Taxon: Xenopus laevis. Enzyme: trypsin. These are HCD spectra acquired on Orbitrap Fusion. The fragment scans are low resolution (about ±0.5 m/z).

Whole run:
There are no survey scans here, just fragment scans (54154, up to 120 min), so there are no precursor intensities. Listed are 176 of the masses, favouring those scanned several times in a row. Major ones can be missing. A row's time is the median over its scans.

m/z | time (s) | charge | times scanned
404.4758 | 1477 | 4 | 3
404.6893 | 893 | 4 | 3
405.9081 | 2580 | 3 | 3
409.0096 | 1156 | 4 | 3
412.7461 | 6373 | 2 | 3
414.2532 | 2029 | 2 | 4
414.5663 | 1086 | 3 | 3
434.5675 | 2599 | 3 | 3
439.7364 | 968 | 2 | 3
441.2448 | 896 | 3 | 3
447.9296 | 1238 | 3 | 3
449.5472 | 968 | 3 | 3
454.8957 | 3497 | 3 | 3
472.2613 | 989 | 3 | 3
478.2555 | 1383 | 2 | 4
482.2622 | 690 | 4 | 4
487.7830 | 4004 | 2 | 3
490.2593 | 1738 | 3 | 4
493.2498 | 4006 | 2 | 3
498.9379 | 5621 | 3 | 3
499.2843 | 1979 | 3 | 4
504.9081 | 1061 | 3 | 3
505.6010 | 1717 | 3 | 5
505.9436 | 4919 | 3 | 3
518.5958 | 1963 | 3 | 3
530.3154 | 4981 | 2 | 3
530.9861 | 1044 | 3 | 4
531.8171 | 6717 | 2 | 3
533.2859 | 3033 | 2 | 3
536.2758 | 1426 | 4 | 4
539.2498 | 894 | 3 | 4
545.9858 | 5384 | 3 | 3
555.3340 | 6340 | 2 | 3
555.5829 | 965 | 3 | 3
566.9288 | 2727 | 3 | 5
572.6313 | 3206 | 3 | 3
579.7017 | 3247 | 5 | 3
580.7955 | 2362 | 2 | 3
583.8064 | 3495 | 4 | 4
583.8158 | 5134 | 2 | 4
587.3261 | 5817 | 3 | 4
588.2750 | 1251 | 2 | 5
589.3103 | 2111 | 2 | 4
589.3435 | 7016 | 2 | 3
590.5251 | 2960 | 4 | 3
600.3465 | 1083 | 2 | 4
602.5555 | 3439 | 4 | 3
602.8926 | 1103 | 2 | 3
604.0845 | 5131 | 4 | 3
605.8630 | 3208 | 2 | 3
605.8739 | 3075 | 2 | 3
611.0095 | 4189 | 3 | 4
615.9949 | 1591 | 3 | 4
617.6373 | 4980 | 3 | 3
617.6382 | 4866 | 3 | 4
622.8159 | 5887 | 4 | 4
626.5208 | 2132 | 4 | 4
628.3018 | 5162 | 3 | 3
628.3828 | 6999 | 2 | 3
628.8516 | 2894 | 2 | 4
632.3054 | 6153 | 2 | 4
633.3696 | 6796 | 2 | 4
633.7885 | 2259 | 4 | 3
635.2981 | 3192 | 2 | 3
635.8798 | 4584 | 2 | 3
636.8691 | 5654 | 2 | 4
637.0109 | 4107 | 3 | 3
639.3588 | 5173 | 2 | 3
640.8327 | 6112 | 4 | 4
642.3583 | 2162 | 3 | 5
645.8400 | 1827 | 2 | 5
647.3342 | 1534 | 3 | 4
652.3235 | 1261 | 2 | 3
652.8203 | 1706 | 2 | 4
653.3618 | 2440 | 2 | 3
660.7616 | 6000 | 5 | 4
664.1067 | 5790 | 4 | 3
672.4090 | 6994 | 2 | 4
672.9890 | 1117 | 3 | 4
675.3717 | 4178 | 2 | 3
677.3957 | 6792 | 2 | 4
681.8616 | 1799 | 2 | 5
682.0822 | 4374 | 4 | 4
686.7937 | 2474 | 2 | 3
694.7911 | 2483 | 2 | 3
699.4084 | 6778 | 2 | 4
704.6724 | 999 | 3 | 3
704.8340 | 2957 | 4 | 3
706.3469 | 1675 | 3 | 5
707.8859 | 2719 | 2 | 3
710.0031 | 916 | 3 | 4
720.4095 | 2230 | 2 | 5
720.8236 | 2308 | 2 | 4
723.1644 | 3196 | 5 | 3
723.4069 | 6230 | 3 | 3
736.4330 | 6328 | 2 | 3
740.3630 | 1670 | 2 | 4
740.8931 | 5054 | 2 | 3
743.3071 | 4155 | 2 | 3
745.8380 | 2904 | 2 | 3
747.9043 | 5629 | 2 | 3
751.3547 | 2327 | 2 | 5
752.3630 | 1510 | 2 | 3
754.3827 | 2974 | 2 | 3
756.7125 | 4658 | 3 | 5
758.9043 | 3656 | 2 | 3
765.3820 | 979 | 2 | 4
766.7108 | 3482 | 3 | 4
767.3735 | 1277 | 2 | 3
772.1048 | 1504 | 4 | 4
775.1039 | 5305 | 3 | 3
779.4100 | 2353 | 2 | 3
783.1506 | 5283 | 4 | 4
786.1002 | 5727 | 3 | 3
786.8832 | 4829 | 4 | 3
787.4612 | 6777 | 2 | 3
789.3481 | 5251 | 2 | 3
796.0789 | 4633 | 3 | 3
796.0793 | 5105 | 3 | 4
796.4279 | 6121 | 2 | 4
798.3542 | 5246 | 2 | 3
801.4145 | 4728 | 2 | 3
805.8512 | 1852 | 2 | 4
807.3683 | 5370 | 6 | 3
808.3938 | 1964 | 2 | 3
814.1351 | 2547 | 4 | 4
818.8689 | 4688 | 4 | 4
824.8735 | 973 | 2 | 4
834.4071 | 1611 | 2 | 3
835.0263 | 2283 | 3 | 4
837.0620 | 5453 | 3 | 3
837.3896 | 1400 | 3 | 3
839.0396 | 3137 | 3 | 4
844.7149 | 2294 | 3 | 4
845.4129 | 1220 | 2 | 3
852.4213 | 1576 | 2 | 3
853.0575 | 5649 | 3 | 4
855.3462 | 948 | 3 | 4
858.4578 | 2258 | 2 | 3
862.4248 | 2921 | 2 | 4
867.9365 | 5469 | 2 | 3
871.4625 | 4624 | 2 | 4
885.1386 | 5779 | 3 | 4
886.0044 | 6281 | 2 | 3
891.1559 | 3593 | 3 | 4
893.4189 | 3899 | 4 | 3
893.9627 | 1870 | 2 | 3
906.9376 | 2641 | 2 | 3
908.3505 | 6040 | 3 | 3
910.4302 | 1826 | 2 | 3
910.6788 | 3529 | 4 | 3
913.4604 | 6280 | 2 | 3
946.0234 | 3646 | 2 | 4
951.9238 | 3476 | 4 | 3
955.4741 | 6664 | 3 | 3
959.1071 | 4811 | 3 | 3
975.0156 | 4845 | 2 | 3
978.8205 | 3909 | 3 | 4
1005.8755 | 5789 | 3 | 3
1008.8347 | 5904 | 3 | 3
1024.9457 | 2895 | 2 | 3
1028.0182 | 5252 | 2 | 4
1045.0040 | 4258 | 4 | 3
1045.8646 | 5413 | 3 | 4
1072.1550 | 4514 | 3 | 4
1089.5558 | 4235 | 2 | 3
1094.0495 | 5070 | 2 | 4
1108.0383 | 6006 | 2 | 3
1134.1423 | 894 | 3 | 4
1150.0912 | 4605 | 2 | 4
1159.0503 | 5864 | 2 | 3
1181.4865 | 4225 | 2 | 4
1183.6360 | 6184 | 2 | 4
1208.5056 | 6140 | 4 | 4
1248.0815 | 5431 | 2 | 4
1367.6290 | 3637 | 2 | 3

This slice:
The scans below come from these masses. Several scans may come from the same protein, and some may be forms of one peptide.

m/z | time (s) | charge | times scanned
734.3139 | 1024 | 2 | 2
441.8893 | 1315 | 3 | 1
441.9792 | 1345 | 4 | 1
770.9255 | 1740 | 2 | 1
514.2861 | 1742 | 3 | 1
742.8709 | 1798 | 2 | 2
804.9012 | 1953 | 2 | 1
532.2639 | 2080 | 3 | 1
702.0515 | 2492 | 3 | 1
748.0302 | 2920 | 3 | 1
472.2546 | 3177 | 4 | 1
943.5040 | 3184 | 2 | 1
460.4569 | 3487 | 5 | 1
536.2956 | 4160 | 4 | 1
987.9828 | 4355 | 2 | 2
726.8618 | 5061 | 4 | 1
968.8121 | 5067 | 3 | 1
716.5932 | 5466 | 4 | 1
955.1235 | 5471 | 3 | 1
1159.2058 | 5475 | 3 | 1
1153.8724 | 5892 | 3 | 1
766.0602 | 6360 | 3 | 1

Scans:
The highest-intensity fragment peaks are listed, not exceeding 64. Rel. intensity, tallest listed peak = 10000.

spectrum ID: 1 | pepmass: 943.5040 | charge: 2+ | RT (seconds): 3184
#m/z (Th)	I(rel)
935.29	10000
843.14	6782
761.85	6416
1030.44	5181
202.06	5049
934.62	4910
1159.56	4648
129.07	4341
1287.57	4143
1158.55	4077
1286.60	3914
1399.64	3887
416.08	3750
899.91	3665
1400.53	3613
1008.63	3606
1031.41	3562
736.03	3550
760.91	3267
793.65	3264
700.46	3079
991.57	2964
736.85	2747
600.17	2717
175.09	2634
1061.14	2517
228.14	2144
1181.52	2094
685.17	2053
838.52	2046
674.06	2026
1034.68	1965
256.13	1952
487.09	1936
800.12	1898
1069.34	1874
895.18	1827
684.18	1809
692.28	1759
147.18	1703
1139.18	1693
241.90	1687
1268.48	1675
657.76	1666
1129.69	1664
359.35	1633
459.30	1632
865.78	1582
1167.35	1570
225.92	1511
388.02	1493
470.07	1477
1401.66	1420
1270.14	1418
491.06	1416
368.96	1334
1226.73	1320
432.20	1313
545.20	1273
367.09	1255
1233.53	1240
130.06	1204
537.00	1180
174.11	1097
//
Peak identities:
ion	m/z
y1 +R	175.09
y3 +KE	432.20
y4 +L	545.20
y8	1030.44
y9 +K	1158.55
y10 +Q	1286.60
y11 +L	1399.64
y11²⁺	700.46
y12²⁺ +A	736.03
y13²⁺ +D	793.65
y14²⁺ +V	843.14
y15²⁺ +N	899.91
b2 +SN	202.06
b4 +VD	416.08
b5 +A	487.09
b6 +L	600.17
b5-NH3	470.07
a2	174.11
a4	388.02
prec-H2O²⁺	934.62
y8 M+1	1031.41
y11 M+1	1400.53
Top candidate: SNVDALQKEINELKER (confidence 99%)

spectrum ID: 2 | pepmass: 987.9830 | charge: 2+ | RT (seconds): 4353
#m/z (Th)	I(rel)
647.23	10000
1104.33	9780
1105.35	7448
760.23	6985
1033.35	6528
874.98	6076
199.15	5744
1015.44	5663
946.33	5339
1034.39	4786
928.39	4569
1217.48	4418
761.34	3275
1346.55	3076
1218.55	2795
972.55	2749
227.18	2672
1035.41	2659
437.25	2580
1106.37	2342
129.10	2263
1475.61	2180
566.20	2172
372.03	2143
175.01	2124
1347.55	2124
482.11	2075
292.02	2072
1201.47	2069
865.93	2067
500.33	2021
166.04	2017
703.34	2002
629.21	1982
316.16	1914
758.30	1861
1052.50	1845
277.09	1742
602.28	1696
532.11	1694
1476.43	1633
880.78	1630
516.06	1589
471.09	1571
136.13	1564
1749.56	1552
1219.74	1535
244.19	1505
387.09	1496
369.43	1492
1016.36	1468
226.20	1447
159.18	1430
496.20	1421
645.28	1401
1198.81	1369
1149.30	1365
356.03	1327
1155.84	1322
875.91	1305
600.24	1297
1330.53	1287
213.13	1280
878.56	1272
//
Peak identities:
ion	m/z
y1 +R	175.01
y3 +YV	437.25
y4 +E	566.20
y5 +H	703.34
y6 +G	760.23
y7 +W	946.33
y8 +S	1033.35
y9 +A	1104.33
y10 +L	1217.48
y11 +E	1346.55
y12 +E	1475.61
y15²⁺ +GSE	874.98
b2 +LL	227.18
b6	629.21
b7 +E	758.30
y7-H2O	928.39
y10-H2O²⁺	600.24
y15-H2O²⁺	865.93
b5-H2O	482.11
a2	199.15
y6 M+1	761.34
y8 M+1	1034.39
y9 M+1	1105.35
y10 M+1	1218.55
y11 M+1	1347.55
y12 M+1	1476.43
Top candidate: LLGSEEELASWGHEYVR (confidence 99%)

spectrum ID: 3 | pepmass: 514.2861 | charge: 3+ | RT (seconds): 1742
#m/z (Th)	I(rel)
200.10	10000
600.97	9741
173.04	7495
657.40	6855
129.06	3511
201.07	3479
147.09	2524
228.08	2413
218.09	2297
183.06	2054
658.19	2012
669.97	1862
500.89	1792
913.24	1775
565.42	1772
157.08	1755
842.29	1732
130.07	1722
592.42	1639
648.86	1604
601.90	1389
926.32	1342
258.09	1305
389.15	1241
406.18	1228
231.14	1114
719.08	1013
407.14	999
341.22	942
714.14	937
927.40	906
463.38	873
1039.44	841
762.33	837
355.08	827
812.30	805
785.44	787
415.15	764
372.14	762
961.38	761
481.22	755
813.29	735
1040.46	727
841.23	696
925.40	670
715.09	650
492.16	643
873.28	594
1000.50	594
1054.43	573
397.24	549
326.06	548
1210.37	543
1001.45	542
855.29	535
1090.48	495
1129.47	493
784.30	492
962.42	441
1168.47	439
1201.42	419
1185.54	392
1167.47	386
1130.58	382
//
Peak identities:
ion	m/z
y1 +K	147.09
y3 +NQ	389.15
y8	1000.50
y8²⁺	500.89
y9 +E	1129.47
y9²⁺	565.42
y10²⁺ +A	600.97
y11²⁺ +I	657.40
y12²⁺ +L	714.14
b2 +NL	228.08
b3 +I	341.22
b7	784.30
b9 +RV	1039.44
y1-H2O	129.06
y2-NH3	258.09
y3-NH3	372.14
a2	200.10
y9 M+1	1130.58
Top candidate: NLIAENERVINQK (confidence 99%)

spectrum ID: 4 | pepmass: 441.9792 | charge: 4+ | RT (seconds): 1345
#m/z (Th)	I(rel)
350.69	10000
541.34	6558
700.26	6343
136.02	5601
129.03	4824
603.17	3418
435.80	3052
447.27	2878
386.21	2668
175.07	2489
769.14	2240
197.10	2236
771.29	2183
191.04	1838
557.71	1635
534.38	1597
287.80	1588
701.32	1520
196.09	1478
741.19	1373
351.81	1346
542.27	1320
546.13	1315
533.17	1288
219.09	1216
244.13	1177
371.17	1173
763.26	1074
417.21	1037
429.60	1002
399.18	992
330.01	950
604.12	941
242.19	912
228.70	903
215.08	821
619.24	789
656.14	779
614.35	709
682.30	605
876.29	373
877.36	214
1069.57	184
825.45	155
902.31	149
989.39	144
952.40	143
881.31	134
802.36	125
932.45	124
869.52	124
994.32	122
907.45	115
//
Peak identities:
ion	m/z
y1 +R	175.07
y3 +NK	417.21
y4 +E	546.13
y5 +G	603.17
y6 +P	700.26
y6²⁺	350.69
y7 +A	771.29
y7²⁺	386.21
y8 +M	902.31
y9 +S	989.39
b2 +LK	242.19
b3 +E	371.17
b8	994.32
b9²⁺ +A	533.17
y3-H2O	399.18
y6-H2O	682.30
a5	619.24
immonium Y	136.02
y5 M+1	604.12
y6 M+1	701.32
Top candidate: LKEIYESMAPGENKR (confidence 99%)

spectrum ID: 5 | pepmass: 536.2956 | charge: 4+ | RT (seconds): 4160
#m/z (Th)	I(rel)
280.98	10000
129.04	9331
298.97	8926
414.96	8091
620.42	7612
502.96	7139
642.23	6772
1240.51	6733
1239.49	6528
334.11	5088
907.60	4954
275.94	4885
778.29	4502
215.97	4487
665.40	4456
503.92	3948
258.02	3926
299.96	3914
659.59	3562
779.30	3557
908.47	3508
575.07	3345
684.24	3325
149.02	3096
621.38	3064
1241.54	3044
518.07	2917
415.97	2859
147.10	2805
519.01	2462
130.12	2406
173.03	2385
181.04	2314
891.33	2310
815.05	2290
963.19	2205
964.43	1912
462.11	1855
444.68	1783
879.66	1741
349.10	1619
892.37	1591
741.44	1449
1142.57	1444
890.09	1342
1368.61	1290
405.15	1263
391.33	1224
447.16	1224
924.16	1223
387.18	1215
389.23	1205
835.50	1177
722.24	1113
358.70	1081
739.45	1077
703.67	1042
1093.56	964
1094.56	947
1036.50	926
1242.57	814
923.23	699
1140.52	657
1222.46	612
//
Peak identities:
ion	m/z
y1 +K	147.10
y2 +E	275.94
y3 +E	405.15
y4 +L	518.07
y5 +F	665.40
y6 +L	778.29
y7 +I	891.33
y10 +GGH	1142.57
y11 +P	1239.49
y11²⁺	620.42
y12²⁺ +K	684.24
y16²⁺	907.60
b14²⁺	739.45
y1-H2O	129.04
y3-H2O	387.18
y11-NH3	1222.46
a2	173.03
y7 M+1	892.37
Top candidate: ISQGEFLKPGGHILFLEEK (confidence 99%)

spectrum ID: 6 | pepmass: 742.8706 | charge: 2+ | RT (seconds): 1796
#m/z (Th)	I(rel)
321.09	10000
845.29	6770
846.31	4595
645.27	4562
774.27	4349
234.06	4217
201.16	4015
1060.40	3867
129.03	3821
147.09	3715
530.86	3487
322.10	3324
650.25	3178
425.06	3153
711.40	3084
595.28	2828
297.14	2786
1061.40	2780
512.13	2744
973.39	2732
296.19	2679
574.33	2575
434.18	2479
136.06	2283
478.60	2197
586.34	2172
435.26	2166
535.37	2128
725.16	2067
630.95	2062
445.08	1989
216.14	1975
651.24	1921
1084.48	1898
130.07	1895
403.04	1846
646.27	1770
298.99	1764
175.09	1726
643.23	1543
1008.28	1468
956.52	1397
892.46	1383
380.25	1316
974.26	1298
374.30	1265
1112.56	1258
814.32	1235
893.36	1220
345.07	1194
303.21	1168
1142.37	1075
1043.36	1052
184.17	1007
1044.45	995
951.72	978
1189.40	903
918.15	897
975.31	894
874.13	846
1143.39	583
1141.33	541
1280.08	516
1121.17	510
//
Peak identities:
ion	m/z
y1 +R	175.09
y2 +K	303.21
y4 +AA	445.08
y5 +E	574.33
y6 +A	645.27
y7 +E	774.27
y8 +A	845.29
y9 +Q	973.39
y10 +S	1060.40
y10²⁺	530.86
y11 +E	1189.40
y11²⁺	595.28
y12²⁺ +A	630.95
b3 +[-17.0265]-QIA	296.19
b4 +E	425.06
b5 +S	512.13
y10-NH3	1043.36
y6 M+1	646.27
y8 M+1	846.31
y9 M+1	974.26
y10 M+1	1061.40
Top candidate: [-17.0265]-QIAESQAEAEAAKR (confidence 99%)

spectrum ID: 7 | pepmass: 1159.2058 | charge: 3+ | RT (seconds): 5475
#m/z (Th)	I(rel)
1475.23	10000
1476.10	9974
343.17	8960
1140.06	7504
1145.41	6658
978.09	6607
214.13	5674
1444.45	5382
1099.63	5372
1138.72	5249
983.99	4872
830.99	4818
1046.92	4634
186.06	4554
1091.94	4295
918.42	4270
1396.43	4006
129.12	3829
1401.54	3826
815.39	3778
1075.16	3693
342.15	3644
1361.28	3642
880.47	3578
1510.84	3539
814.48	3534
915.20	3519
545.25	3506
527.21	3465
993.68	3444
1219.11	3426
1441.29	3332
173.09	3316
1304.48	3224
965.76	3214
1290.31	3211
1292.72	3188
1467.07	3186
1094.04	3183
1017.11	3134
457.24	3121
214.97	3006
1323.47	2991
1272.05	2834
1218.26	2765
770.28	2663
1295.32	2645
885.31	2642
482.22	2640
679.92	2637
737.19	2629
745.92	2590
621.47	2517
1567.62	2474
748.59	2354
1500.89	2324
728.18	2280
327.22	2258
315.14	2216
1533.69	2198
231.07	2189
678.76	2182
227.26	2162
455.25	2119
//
Peak identities:
ion	m/z
y5	545.25
y8 +PGD	814.48
y16²⁺	815.39
y19²⁺ +PLM[+15.9949]	993.68
y25²⁺	1304.48
y28²⁺ +PED	1475.23
y28³⁺	983.99
y29²⁺ +A	1510.84
y30²⁺ +L	1567.62
b2 +NV	214.13
b3 +E	343.17
b5 +LA	527.21
b14²⁺	745.92
b20²⁺	1094.04
b24-H2O²⁺	1272.05
a2	186.06
a3	315.14
Top candidate: NVELAPEDTAMFDGPLM[+15.9949]DSHVSSTTPGDGVITR (confidence 45%) or NVELAPEDTAM[+15.9949]FDGPLMDSHVSSTTPGDGVITR (confidence 40%)

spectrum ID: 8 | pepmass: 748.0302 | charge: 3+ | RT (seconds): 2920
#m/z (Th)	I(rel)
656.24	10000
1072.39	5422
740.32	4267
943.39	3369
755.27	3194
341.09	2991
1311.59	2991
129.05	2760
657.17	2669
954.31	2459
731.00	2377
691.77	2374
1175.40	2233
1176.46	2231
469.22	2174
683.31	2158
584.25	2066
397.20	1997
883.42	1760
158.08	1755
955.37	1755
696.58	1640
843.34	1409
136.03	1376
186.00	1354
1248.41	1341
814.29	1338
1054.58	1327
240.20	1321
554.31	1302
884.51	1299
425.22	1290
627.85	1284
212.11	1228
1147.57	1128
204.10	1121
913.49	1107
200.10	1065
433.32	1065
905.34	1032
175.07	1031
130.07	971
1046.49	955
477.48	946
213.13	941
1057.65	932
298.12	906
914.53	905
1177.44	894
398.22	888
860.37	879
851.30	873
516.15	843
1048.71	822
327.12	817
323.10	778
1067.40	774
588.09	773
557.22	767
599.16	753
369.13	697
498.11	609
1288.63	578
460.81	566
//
Peak identities:
ion	m/z
y1 +R	175.07
y5	599.16
y6 +G	656.24
y7 +V	755.27
y8 +Q	883.42
y9 +A	954.31
y10 +I	1067.40
y13²⁺ +GEE	691.77
y19²⁺	1057.65
b4	557.22
b5²⁺ +S	323.10
b7 +SE	860.37
b9 +GE	1046.49
b10 +E	1175.40
b10²⁺	588.09
b11 +I	1288.63
y7-H2O²⁺	369.13
b2-NH3	298.12
b2²⁺ or y1-NH3	158.08
y16²⁺ or b7-NH3	843.34
y6 M+1	657.17
y9 M+1	955.37
Top candidate: KWELSSEGEEIAQVGSHEAR (confidence 99%)

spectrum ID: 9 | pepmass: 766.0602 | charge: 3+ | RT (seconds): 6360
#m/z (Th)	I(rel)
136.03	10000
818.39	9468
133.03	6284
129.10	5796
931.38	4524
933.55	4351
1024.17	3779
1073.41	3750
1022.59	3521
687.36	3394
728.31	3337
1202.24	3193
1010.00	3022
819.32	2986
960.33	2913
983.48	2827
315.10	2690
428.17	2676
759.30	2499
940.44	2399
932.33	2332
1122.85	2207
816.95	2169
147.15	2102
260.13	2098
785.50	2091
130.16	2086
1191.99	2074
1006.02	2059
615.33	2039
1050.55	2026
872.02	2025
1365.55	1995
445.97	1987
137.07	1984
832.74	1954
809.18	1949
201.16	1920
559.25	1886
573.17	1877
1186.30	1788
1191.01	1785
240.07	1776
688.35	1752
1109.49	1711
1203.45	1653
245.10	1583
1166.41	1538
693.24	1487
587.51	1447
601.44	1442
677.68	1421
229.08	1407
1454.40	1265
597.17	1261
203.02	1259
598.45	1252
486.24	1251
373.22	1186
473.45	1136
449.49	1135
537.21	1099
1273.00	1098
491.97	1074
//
Peak identities:
ion	m/z
y1 +K	147.15
y2 +L	260.13
y3 +I	373.22
y6 +NSL	687.36
y7 +M	818.39
y8 +L	931.38
b2 +ID	229.08
b5 +EKE	615.33
b6 +I	728.31
b9 +TED	1073.41
b9²⁺	537.21
b11 +EY	1365.55
y1-H2O	129.10
b5-H2O	597.17
b8-H2O	940.44
b17-H2O²⁺	1010.00
y4 or b4	486.24
immonium Y	136.03
y6 M+1	688.35
y7 M+1	819.32
y8 M+1	932.33
Top candidate: IDEKEITEDEYLMNSLILK (confidence 99%)

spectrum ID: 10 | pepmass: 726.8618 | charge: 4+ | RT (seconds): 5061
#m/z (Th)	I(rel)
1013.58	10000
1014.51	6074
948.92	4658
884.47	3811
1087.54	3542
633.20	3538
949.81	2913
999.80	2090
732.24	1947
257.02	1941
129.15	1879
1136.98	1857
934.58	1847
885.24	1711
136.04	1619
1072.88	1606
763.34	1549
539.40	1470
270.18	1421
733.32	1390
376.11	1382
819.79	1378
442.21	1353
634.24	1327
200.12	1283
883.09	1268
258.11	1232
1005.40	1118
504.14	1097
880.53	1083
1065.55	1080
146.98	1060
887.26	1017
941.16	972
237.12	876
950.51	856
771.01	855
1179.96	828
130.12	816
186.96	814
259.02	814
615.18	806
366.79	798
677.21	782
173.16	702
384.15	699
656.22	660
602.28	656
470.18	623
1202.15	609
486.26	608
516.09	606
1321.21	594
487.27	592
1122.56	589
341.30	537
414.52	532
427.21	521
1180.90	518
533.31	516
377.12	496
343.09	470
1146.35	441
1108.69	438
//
Peak identities:
ion	m/z
y1 +K	146.98
y3 +TQ	376.11
y4 +Q	504.14
y5 +E	633.20
y6 +V	732.24
y6²⁺	366.79
b7²⁺	442.21
b12²⁺	763.34
b13²⁺ +L	819.79
b14²⁺ +E	884.47
b15²⁺ +E	948.92
b16²⁺ +E	1013.58
b18²⁺ +FV	1136.98
y4-H2O	486.26
y5-H2O	615.18
a2	200.12
y2-H2O or b4²⁺	257.02
y3 M+1	377.12
y5 M+1	634.24
Top candidate: NLQRLEELEERDLEEEFVEQTQK (confidence 99%)

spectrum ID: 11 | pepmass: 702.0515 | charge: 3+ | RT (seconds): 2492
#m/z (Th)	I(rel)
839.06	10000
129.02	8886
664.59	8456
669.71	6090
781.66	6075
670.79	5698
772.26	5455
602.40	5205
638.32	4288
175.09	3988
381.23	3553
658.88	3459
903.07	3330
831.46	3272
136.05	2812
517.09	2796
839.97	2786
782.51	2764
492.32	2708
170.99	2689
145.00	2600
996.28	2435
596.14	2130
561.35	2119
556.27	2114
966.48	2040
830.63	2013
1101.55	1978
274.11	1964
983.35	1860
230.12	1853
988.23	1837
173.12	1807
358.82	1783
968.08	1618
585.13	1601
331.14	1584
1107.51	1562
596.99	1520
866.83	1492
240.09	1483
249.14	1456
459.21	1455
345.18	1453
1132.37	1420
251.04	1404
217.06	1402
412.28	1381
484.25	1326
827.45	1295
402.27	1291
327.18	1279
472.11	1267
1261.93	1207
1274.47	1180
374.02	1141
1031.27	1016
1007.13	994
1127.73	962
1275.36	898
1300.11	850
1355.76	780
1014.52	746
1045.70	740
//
Peak identities:
ion	m/z
y1 +R	175.09
y2 +R	331.14
y8	983.35
y10²⁺ +YK	638.32
y13²⁺ +SSL	781.66
y14²⁺ +D	839.06
y15²⁺ +K	903.07
y17²⁺ +GE	996.28
y17³⁺	664.59
b2 +LG	170.99
b10²⁺	561.35
y8-NH3	966.48
y8²⁺ or y12³⁺	492.32
y9²⁺ or y4-NH3	556.27
y15³⁺ or a6	602.40
immonium Y	136.05
Top candidate: LGEKDSSLYKPALEELRR (confidence 99%)

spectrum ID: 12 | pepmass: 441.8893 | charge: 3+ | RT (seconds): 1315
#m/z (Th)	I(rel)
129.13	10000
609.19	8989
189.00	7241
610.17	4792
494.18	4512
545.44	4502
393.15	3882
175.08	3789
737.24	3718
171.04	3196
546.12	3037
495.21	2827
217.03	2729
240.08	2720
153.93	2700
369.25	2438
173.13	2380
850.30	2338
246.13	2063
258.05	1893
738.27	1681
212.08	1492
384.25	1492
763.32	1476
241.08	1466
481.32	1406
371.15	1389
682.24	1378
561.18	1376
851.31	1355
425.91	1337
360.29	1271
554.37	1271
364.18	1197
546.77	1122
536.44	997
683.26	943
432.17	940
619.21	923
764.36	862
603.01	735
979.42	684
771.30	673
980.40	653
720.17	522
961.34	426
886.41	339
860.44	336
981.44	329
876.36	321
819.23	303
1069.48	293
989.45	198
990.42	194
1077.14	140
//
Peak identities:
ion	m/z
y1 +R	175.08
y2 +A	246.13
y3 +F	393.15
y4 +T	494.18
y5 +D	609.19
y6 +K	737.24
y6²⁺	369.25
y7 +L	850.30
y7²⁺	425.91
y8 +E	979.42
y9²⁺ +Q	554.37
y10²⁺ +E	619.21
b2 +SE	217.03
b3²⁺ +Q	173.13
y6-H2O²⁺	360.29
y8-H2O	961.34
y8-H2O²⁺	481.32
a2	189.00
y5 M+1	610.17
y6 M+1	738.27
y7 M+1	851.31
Top candidate: SEQELKDTFAR (confidence 99%)

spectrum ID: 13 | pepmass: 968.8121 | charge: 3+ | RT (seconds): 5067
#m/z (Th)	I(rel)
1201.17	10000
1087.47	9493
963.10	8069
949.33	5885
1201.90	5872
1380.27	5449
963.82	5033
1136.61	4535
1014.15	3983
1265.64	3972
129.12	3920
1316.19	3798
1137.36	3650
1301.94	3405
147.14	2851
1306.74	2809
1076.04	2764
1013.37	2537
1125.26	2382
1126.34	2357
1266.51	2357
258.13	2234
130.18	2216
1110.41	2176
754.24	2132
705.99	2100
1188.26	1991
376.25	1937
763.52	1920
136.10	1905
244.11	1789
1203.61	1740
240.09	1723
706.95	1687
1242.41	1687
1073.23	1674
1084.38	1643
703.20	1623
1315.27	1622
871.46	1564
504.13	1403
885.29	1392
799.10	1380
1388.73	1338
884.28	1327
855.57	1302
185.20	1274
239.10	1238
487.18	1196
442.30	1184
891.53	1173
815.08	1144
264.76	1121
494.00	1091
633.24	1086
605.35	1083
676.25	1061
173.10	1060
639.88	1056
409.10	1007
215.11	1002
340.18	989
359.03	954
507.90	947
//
Same neutral mass as scan 10, at another charge and at about the same time. The peaks in common include that scan's b14²⁺, b15²⁺, b16²⁺, b18²⁺, y1, y3, y4 and y5.
Peak identities:
ion	m/z
y1 +K	147.14
y3 +TQ	376.25
y4 +Q	504.13
y5 +E	633.24
y9	1137.36
y17²⁺	1076.04
b6	754.24
b7²⁺ +E	442.30
b9 +LE	1125.26
b11²⁺ +ER	705.99
b12²⁺ +D	763.52
b14²⁺ +LE	884.28
b15²⁺ +E	949.33
b16²⁺ +E	1013.37
b17²⁺ +F	1087.47
b18²⁺ +V	1136.61
b19²⁺ +E	1201.17
y3-NH3	359.03
y4-NH3	487.18
prec-H2O³⁺	963.10
Top candidate: NLQRLEELEERDLEEEFVEQTQK (confidence 99%)

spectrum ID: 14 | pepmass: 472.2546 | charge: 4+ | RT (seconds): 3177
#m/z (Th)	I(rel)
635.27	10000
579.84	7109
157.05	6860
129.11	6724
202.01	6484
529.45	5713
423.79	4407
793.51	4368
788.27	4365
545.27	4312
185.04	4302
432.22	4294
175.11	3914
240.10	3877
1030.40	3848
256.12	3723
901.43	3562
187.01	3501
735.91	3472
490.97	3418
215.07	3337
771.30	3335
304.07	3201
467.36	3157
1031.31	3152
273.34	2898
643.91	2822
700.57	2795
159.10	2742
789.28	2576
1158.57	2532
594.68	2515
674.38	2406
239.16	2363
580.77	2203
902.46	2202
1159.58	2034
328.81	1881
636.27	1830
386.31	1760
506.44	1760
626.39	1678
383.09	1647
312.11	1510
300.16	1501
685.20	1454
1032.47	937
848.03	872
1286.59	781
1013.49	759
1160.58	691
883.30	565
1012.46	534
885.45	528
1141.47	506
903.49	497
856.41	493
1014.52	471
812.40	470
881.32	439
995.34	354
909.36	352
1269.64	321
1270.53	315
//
The same neutral mass as scan 1, at another charge and at about the same time. The peaks in common include scan 1's y3, y4, y8, y9, y10, y11²⁺, y12²⁺ and y13²⁺.
Peak identities:
ion	m/z
y1 +R	175.11
y2 +E	304.07
y3 +K	432.22
y4 +L	545.27
y4²⁺	273.34
y5 +E	674.38
y6 +N	788.27
y7 +I	901.43
y8 +E	1030.40
y9 +K	1158.57
y9²⁺	579.84
y10 +Q	1286.59
y10²⁺	643.91
y11²⁺ +L	700.57
y12²⁺ +A	735.91
y12³⁺	490.97
y13²⁺ +D	793.51
y13³⁺	529.45
b2 +SN	202.01
y1-H2O	157.05
y6-NH3	771.30
y8-H2O	1012.46
y8-NH3	1013.49
y9-NH3	1141.47
y10-NH3	1269.64
b2-NH3	185.04
y6 M+1	789.28
y7 M+1	902.46
y8-NH3 M+1	1014.52
y8 M+1	1031.31
y9 M+1	1159.58
y10-NH3 M+1	1270.53
Top candidate: SNVDALQKEINELKER (confidence 99%)

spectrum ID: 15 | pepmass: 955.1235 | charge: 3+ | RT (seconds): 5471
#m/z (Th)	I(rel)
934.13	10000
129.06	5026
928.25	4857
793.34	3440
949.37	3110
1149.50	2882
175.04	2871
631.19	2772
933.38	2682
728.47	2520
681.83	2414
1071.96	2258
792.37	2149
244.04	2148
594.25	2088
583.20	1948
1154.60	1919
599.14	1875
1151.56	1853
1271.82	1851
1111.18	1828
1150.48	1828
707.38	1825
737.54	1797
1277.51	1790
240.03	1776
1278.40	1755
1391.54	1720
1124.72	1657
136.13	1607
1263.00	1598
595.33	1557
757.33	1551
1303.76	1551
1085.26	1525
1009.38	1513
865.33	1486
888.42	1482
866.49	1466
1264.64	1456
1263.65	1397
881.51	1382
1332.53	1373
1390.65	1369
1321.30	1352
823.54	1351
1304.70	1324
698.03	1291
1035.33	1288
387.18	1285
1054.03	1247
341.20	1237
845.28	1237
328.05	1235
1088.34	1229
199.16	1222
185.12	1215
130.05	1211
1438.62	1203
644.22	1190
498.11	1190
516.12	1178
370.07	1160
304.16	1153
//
Peak identities:
ion	m/z
y1 +R	175.04
y2 +E	304.16
y4 +LV	516.12
y6 +EM[+15.9949]	792.37
y9 +DEL	1149.50
y10 +Q	1277.51
y11 +L	1390.65
y14²⁺ +DKQ	881.51
y15³⁺ +E	631.19
y17²⁺ +SE	1054.03
y21²⁺	1303.76
b3 +KEE	387.18
b5 +QE	644.22
b6 +L	757.33
b12²⁺	737.54
y7-NH3	888.42
b2-H2O	240.03
b4-NH3 or y4-H2O	498.11
b12-H2O²⁺ or b18-H2O³⁺	728.47
prec-H2O³⁺	949.37
y9 M+1	1150.48
y10 M+1	1278.40
Top candidate: KEEQELSEEDKQLQDELEM[+15.9949]LVER (confidence 99%)

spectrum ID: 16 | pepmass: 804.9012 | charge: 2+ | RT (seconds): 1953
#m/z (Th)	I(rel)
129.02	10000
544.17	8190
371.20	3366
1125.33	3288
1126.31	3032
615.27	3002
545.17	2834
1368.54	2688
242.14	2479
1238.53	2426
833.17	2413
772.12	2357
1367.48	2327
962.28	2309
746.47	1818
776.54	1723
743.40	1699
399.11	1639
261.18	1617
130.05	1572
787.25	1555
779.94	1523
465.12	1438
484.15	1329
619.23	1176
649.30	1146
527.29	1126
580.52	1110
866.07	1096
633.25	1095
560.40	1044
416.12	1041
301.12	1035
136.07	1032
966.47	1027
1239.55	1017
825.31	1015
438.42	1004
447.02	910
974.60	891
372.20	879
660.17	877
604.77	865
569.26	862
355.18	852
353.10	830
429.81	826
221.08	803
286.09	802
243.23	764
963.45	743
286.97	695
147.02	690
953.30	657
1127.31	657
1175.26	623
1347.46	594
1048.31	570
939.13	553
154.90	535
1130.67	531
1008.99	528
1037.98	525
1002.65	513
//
Relative to scan 4, this peptide measures about 156.10 Da lighter. The peaks in common include scan 4's b2 and b3. Shifted by that mass: scan 4's y3 to 261.18 (y2 here), y5 to 447.02 (y4 here), y6 to 544.17 (y5 here), y7 to 615.27 (y6 here), y8 to 746.47 (y7 here).
Peak identities:
ion	m/z
y1 +K	147.02
y2 +N	261.18
y4 +GE	447.02
y5 +P	544.17
y6 +A	615.27
y7 +M	746.47
y8 +S	833.17
y9 +E	962.28
y10 +Y	1125.33
y11 +I	1238.53
y12 +E	1367.48
b2 +LK	242.14
b3 +E	371.20
b4 +I	484.15
b6 +YE	776.54
y1-H2O	129.02
y5-NH3	527.29
b3-H2O	353.10
b9-NH3	1048.31
a5	619.23
a8	966.47
immonium Y	136.07
b3 M+1	372.20
y5 M+1	545.17
y9 M+1	963.45
y11 M+1	1239.55
Top candidate: LKEIYESMAPGENK (confidence 99%)

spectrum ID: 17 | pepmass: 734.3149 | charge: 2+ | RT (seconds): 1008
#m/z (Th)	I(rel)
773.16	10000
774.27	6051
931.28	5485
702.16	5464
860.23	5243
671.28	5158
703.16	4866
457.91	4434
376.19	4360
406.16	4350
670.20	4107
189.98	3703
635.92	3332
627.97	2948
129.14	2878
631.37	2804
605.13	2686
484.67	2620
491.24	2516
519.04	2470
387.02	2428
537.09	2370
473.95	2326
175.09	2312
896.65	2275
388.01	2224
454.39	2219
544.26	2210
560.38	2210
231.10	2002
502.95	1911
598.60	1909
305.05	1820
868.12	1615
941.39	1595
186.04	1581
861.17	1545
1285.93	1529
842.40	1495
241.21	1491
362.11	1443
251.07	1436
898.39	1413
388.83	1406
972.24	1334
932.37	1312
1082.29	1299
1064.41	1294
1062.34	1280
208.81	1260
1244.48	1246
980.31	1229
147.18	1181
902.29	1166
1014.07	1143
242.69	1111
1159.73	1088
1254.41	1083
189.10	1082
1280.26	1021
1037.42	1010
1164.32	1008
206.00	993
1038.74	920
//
Peak identities:
ion	m/z
y1 +R	175.09
y3 +NS	376.19
y4 +D	491.24
y7 +PGK	773.16
y8 +S	860.23
y9 +A	931.28
y10 +M	1062.34
b1 +[+42.0106]-M[+15.9949]	189.98
b2 +D	305.05
b3 +T	406.16
b4 +M	537.09
y8-H2O	842.40
b4-H2O	519.04
y7 M+1	774.27
y8 M+1	861.17
y9 M+1	932.37
Top candidate: [+42.0106]-M[+15.9949]DTMASPGKDNSR (confidence 99%)

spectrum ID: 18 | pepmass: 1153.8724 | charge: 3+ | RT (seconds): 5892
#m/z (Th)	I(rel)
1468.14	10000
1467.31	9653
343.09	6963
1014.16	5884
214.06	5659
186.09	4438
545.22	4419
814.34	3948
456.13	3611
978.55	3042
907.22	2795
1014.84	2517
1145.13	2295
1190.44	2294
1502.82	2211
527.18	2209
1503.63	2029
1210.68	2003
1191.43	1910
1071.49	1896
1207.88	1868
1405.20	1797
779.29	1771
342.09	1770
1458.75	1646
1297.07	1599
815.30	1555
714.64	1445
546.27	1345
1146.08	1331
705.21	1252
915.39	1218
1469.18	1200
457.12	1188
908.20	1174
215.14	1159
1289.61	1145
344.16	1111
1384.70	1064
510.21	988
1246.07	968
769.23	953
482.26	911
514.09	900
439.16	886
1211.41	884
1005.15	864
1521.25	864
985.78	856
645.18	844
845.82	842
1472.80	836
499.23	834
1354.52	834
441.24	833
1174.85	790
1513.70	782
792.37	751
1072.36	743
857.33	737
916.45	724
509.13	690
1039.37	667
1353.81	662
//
Peak identities:
ion	m/z
y5	545.22
y8 +PGD	814.34
y9 +T	915.39
y12 +SST	1190.44
y13 +V	1289.61
y13²⁺	645.18
y15 +SH	1513.70
y19²⁺	985.78
y20²⁺ +G	1014.16
y21²⁺ +D	1071.49
y21³⁺	714.64
y22²⁺ +F	1145.13
y23²⁺ +M	1210.68
y24²⁺ +A	1246.07
y25²⁺ +T	1297.07
y26²⁺ +D	1354.52
y28²⁺ +PE	1467.31
y28³⁺	978.55
y29²⁺ +A	1502.82
b2 +NV	214.06
b3 +E	343.09
b4 +L	456.13
b5 +A	527.18
b4-NH3	439.16
b5-H2O	509.13
b5-NH3	510.21
a2	186.09
a5	499.23
b4 M+1	457.12
y5 M+1	546.27
y8 M+1	815.30
y12 M+1	1191.43
Top candidate: NVELAPEDTAMFDGPLMDSHVSSTTPGDGVITR (confidence 99%)

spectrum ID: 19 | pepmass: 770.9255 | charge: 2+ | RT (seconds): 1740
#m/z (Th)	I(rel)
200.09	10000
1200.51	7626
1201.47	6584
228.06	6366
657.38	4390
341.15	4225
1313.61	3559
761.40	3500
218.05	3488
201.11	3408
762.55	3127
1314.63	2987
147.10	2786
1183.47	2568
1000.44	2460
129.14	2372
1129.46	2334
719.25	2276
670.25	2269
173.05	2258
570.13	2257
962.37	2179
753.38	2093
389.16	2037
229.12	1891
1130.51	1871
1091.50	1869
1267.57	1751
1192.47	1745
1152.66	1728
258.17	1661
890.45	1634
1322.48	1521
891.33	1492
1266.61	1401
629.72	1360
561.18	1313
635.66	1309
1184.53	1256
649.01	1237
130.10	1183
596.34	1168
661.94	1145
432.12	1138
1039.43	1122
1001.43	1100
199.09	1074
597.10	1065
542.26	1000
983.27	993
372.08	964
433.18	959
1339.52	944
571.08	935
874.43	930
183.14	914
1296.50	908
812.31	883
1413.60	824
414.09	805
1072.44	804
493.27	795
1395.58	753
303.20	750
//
The same neutral mass as scan 3, at another charge and at about the same time. Recurring here: scan 3's b2, b3, b9, y1, y3, y8, y9 and y11²⁺.
Peak identities:
ion	m/z
y1 +K	147.10
y3 +NQ	389.16
y8	1000.44
y9 +E	1129.46
y10 +A	1200.51
y11 +I	1313.61
y11²⁺	657.38
b2 +NL	228.06
b3 +I	341.15
b9	1039.43
b10 +I	1152.66
b11 +N	1266.61
y3-NH3	372.08
a2	200.09
y8 M+1	1001.43
y9 M+1	1130.51
y10 M+1	1201.47
y11 M+1	1314.63
Top candidate: NLIAENERVINQK (confidence 99%)

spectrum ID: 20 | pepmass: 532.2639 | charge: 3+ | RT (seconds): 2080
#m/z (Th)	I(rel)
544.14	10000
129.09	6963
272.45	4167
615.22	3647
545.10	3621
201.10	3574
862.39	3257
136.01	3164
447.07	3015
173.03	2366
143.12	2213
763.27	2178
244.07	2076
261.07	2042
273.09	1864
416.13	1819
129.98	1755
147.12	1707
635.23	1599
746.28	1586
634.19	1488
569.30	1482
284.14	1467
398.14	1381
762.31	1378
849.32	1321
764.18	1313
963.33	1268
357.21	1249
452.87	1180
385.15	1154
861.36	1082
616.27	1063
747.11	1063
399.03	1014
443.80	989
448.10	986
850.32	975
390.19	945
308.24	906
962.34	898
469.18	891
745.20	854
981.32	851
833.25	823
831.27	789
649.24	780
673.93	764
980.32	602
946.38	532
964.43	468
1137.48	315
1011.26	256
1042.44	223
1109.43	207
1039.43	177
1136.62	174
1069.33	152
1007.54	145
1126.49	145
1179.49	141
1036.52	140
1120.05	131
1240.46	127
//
Peak identities:
ion	m/z
y1 +K	147.12
y2 +N	261.07
y3 +E	390.19
y4 +G	447.07
y5 +P	544.14
y5²⁺	272.45
y6 +A	615.22
y7 +M	746.28
y8 +S	833.25
y9 +E	962.34
b3 +LKD	357.21
b6 +IYE	762.31
b7 +S	849.32
b8 +M	980.32
y1-H2O	129.09
y2-NH3	244.07
b7-H2O	831.27
b7-H2O²⁺	416.13
b8-NH3	963.33
y6²⁺ or b5-H2O²⁺	308.24
immonium Y	136.01
y4 M+1	448.10
y5 M+1	545.10
b8-NH3 M+1	964.43
Top candidate: LKDIYESMAPGENK (confidence 99%)

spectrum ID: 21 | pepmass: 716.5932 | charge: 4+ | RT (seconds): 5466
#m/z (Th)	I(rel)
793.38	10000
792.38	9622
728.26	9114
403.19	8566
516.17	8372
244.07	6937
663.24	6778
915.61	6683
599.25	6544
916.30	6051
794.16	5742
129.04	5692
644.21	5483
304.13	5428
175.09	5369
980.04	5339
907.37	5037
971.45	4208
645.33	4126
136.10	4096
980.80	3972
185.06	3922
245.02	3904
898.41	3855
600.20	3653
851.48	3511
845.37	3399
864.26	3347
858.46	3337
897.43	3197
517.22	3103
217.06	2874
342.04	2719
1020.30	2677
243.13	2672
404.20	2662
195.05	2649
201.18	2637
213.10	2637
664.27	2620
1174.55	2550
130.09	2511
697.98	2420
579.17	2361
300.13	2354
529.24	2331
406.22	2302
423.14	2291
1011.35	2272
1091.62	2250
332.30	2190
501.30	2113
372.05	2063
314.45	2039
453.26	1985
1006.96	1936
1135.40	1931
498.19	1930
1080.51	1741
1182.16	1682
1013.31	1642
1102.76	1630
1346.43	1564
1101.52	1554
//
Same neutral mass as scan 15, at another charge and at about the same time. Recurring here: scan 15's b5, y1, y2, y4 and y6.
Peak identities:
ion	m/z
y1 +R	175.09
y2 +E	304.13
y3 +V	403.19
y4 +L	516.17
y5 +M[+15.9949]	663.24
y5²⁺	332.30
y6 +E	792.38
y7²⁺ +L	453.26
b5	644.21
b7²⁺ +LS	423.14
b15²⁺	915.61
b16²⁺ +E	980.04
b19²⁺ +LEM[+15.9949]	1174.55
b22³⁺ +LVE	897.43
b4-NH3 or y4-H2O	498.19
y3 M+1	404.20
y4 M+1	517.22
y5 M+1	664.27
Top candidate: KEEQELSEEDKQLQDELEM[+15.9949]LVER (confidence 99%)

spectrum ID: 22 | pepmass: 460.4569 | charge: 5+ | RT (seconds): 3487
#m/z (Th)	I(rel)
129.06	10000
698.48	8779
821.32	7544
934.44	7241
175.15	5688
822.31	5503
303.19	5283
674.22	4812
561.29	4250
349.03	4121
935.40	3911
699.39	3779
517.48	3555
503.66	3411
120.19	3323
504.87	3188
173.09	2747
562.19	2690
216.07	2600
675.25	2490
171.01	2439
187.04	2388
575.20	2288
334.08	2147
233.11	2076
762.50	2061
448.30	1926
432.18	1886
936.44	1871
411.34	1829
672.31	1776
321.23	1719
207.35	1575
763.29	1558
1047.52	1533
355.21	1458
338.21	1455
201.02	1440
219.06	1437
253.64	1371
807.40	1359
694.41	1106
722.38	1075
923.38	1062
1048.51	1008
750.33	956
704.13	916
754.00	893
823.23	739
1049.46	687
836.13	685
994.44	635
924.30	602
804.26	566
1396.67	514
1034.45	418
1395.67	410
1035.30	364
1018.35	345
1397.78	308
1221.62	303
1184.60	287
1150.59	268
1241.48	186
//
Relative to scan 5, this peptide measures about 156.09 Da heavier. Shifted by that mass: scan 5's y1 to 303.19 (y2 here), y2 to 432.18 (y3 here), y3 to 561.29 (y4 here), y4 to 674.22 (y5 here), y5 to 821.32 (y6 here).
Peak identities:
ion	m/z
y1 +R	175.15
y2 +K	303.19
y3 +E	432.18
y4 +E	561.29
y5 +L	674.22
y6 +F	821.32
y6²⁺	411.34
y7 +L	934.44
y8 +I	1047.52
y9 +H	1184.60
y10 +G	1241.48
y12 +PG	1395.67
y12²⁺	698.48
y13²⁺ +K	762.50
b2 +IS	201.02
a2	173.09
immonium F	120.19
y5 M+1	675.25
y7 M+1	935.40
y8 M+1	1048.51
Top candidate: ISQGEFLKPGGHILFLEEKR (confidence 99%)

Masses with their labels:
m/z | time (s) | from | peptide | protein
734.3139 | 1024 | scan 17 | [+42.0106]-M[+15.9949]DTMASPGKDNSR | kpna6.L
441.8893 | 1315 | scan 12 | SEQELKDTFAR | 26S proteasome non-ATPase regulatory subunit 2 (A0A974CTG1)
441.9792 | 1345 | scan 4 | LKEIYESMAPGENKR | a variant or close relative of 26S proteasome non-ATPase regulatory subunit 2 (A0A974CTG1)
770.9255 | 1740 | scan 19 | NLIAENERVINQK | GB1/RHD3-type G domain-containing protein (Q6DCG7)
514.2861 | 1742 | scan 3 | NLIAENERVINQK | GB1/RHD3-type G domain-containing protein (Q6DCG7)
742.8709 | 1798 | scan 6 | [-17.0265]-QIAESQAEAEAAKR | GB1/RHD3-type G domain-containing protein (Q6DCG7)
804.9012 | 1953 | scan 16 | LKEIYESMAPGENK | a variant or close relative of 26S proteasome non-ATPase regulatory subunit 2 (A0A974CTG1)
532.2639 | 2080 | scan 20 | LKDIYESMAPGENK | 26S proteasome non-ATPase regulatory subunit 2 (A0A974CTG1)
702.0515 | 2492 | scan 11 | LGEKDSSLYKPALEELRR | 26S proteasome non-ATPase regulatory subunit 2 (A0A974CTG1)
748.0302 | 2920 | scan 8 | KWELSSEGEEIAQVGSHEAR | farsa-b
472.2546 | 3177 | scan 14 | SNVDALQKEINELKER | GB1/RHD3-type G domain-containing protein (Q6DCG7)
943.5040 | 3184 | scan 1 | SNVDALQKEINELKER | GB1/RHD3-type G domain-containing protein (Q6DCG7)
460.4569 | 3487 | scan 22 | ISQGEFLKPGGHILFLEEKR | GB1/RHD3-type G domain-containing protein (Q6DCG7)
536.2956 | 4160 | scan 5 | ISQGEFLKPGGHILFLEEK | GB1/RHD3-type G domain-containing protein (Q6DCG7)
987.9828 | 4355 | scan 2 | LLGSEEELASWGHEYVR | 26S proteasome non-ATPase regulatory subunit 2 (A0A974CTG1)
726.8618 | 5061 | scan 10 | NLQRLEELEERDLEEEFVEQTQK | GB1/RHD3-type G domain-containing protein (Q6DCG7)
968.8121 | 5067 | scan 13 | NLQRLEELEERDLEEEFVEQTQK | GB1/RHD3-type G domain-containing protein (Q6DCG7)
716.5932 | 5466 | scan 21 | KEEQELSEEDKQLQDELEM[+15.9949]LVER | 26S proteasome non-ATPase regulatory subunit 2 (A0A974CTG1)
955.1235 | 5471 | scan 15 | KEEQELSEEDKQLQDELEM[+15.9949]LVER | 26S proteasome non-ATPase regulatory subunit 2 (A0A974CTG1)
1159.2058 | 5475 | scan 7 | NVELAPEDTAMFDGPLM[+15.9949]DSHVSSTTPGDGVITR (site uncertain) | kpna6.L
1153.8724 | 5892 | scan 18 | NVELAPEDTAMFDGPLMDSHVSSTTPGDGVITR | kpna6.L
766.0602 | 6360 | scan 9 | IDEKEITEDEYLMNSLILK | GB1/RHD3-type G domain-containing protein (Q6DCG7)

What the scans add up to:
- Scans 1, 3, 5, 6, 9, 10, 13, 14, 19 and 22: 7 peptides of GB1/RHD3-type G domain-containing protein (Q6DCG7). These scans cover residues 190-208, 245-267, 422-441, 488-501, 541-553 and 567-582 of its 587 residues.
- Scans 2, 4, 11, 12, 15, 16, 20 and 21: 7 peptides of 26S proteasome non-ATPase regulatory subunit 2 (XELAEV_18029543mg, A0A974CTG1) or of its close relatives.
- Scans 7, 17 and 18: 2 peptides of Importin subunit alpha (kpna6.L, Q70PC5). These scans cover residues 1-13 and 52-84 of its 537 residues.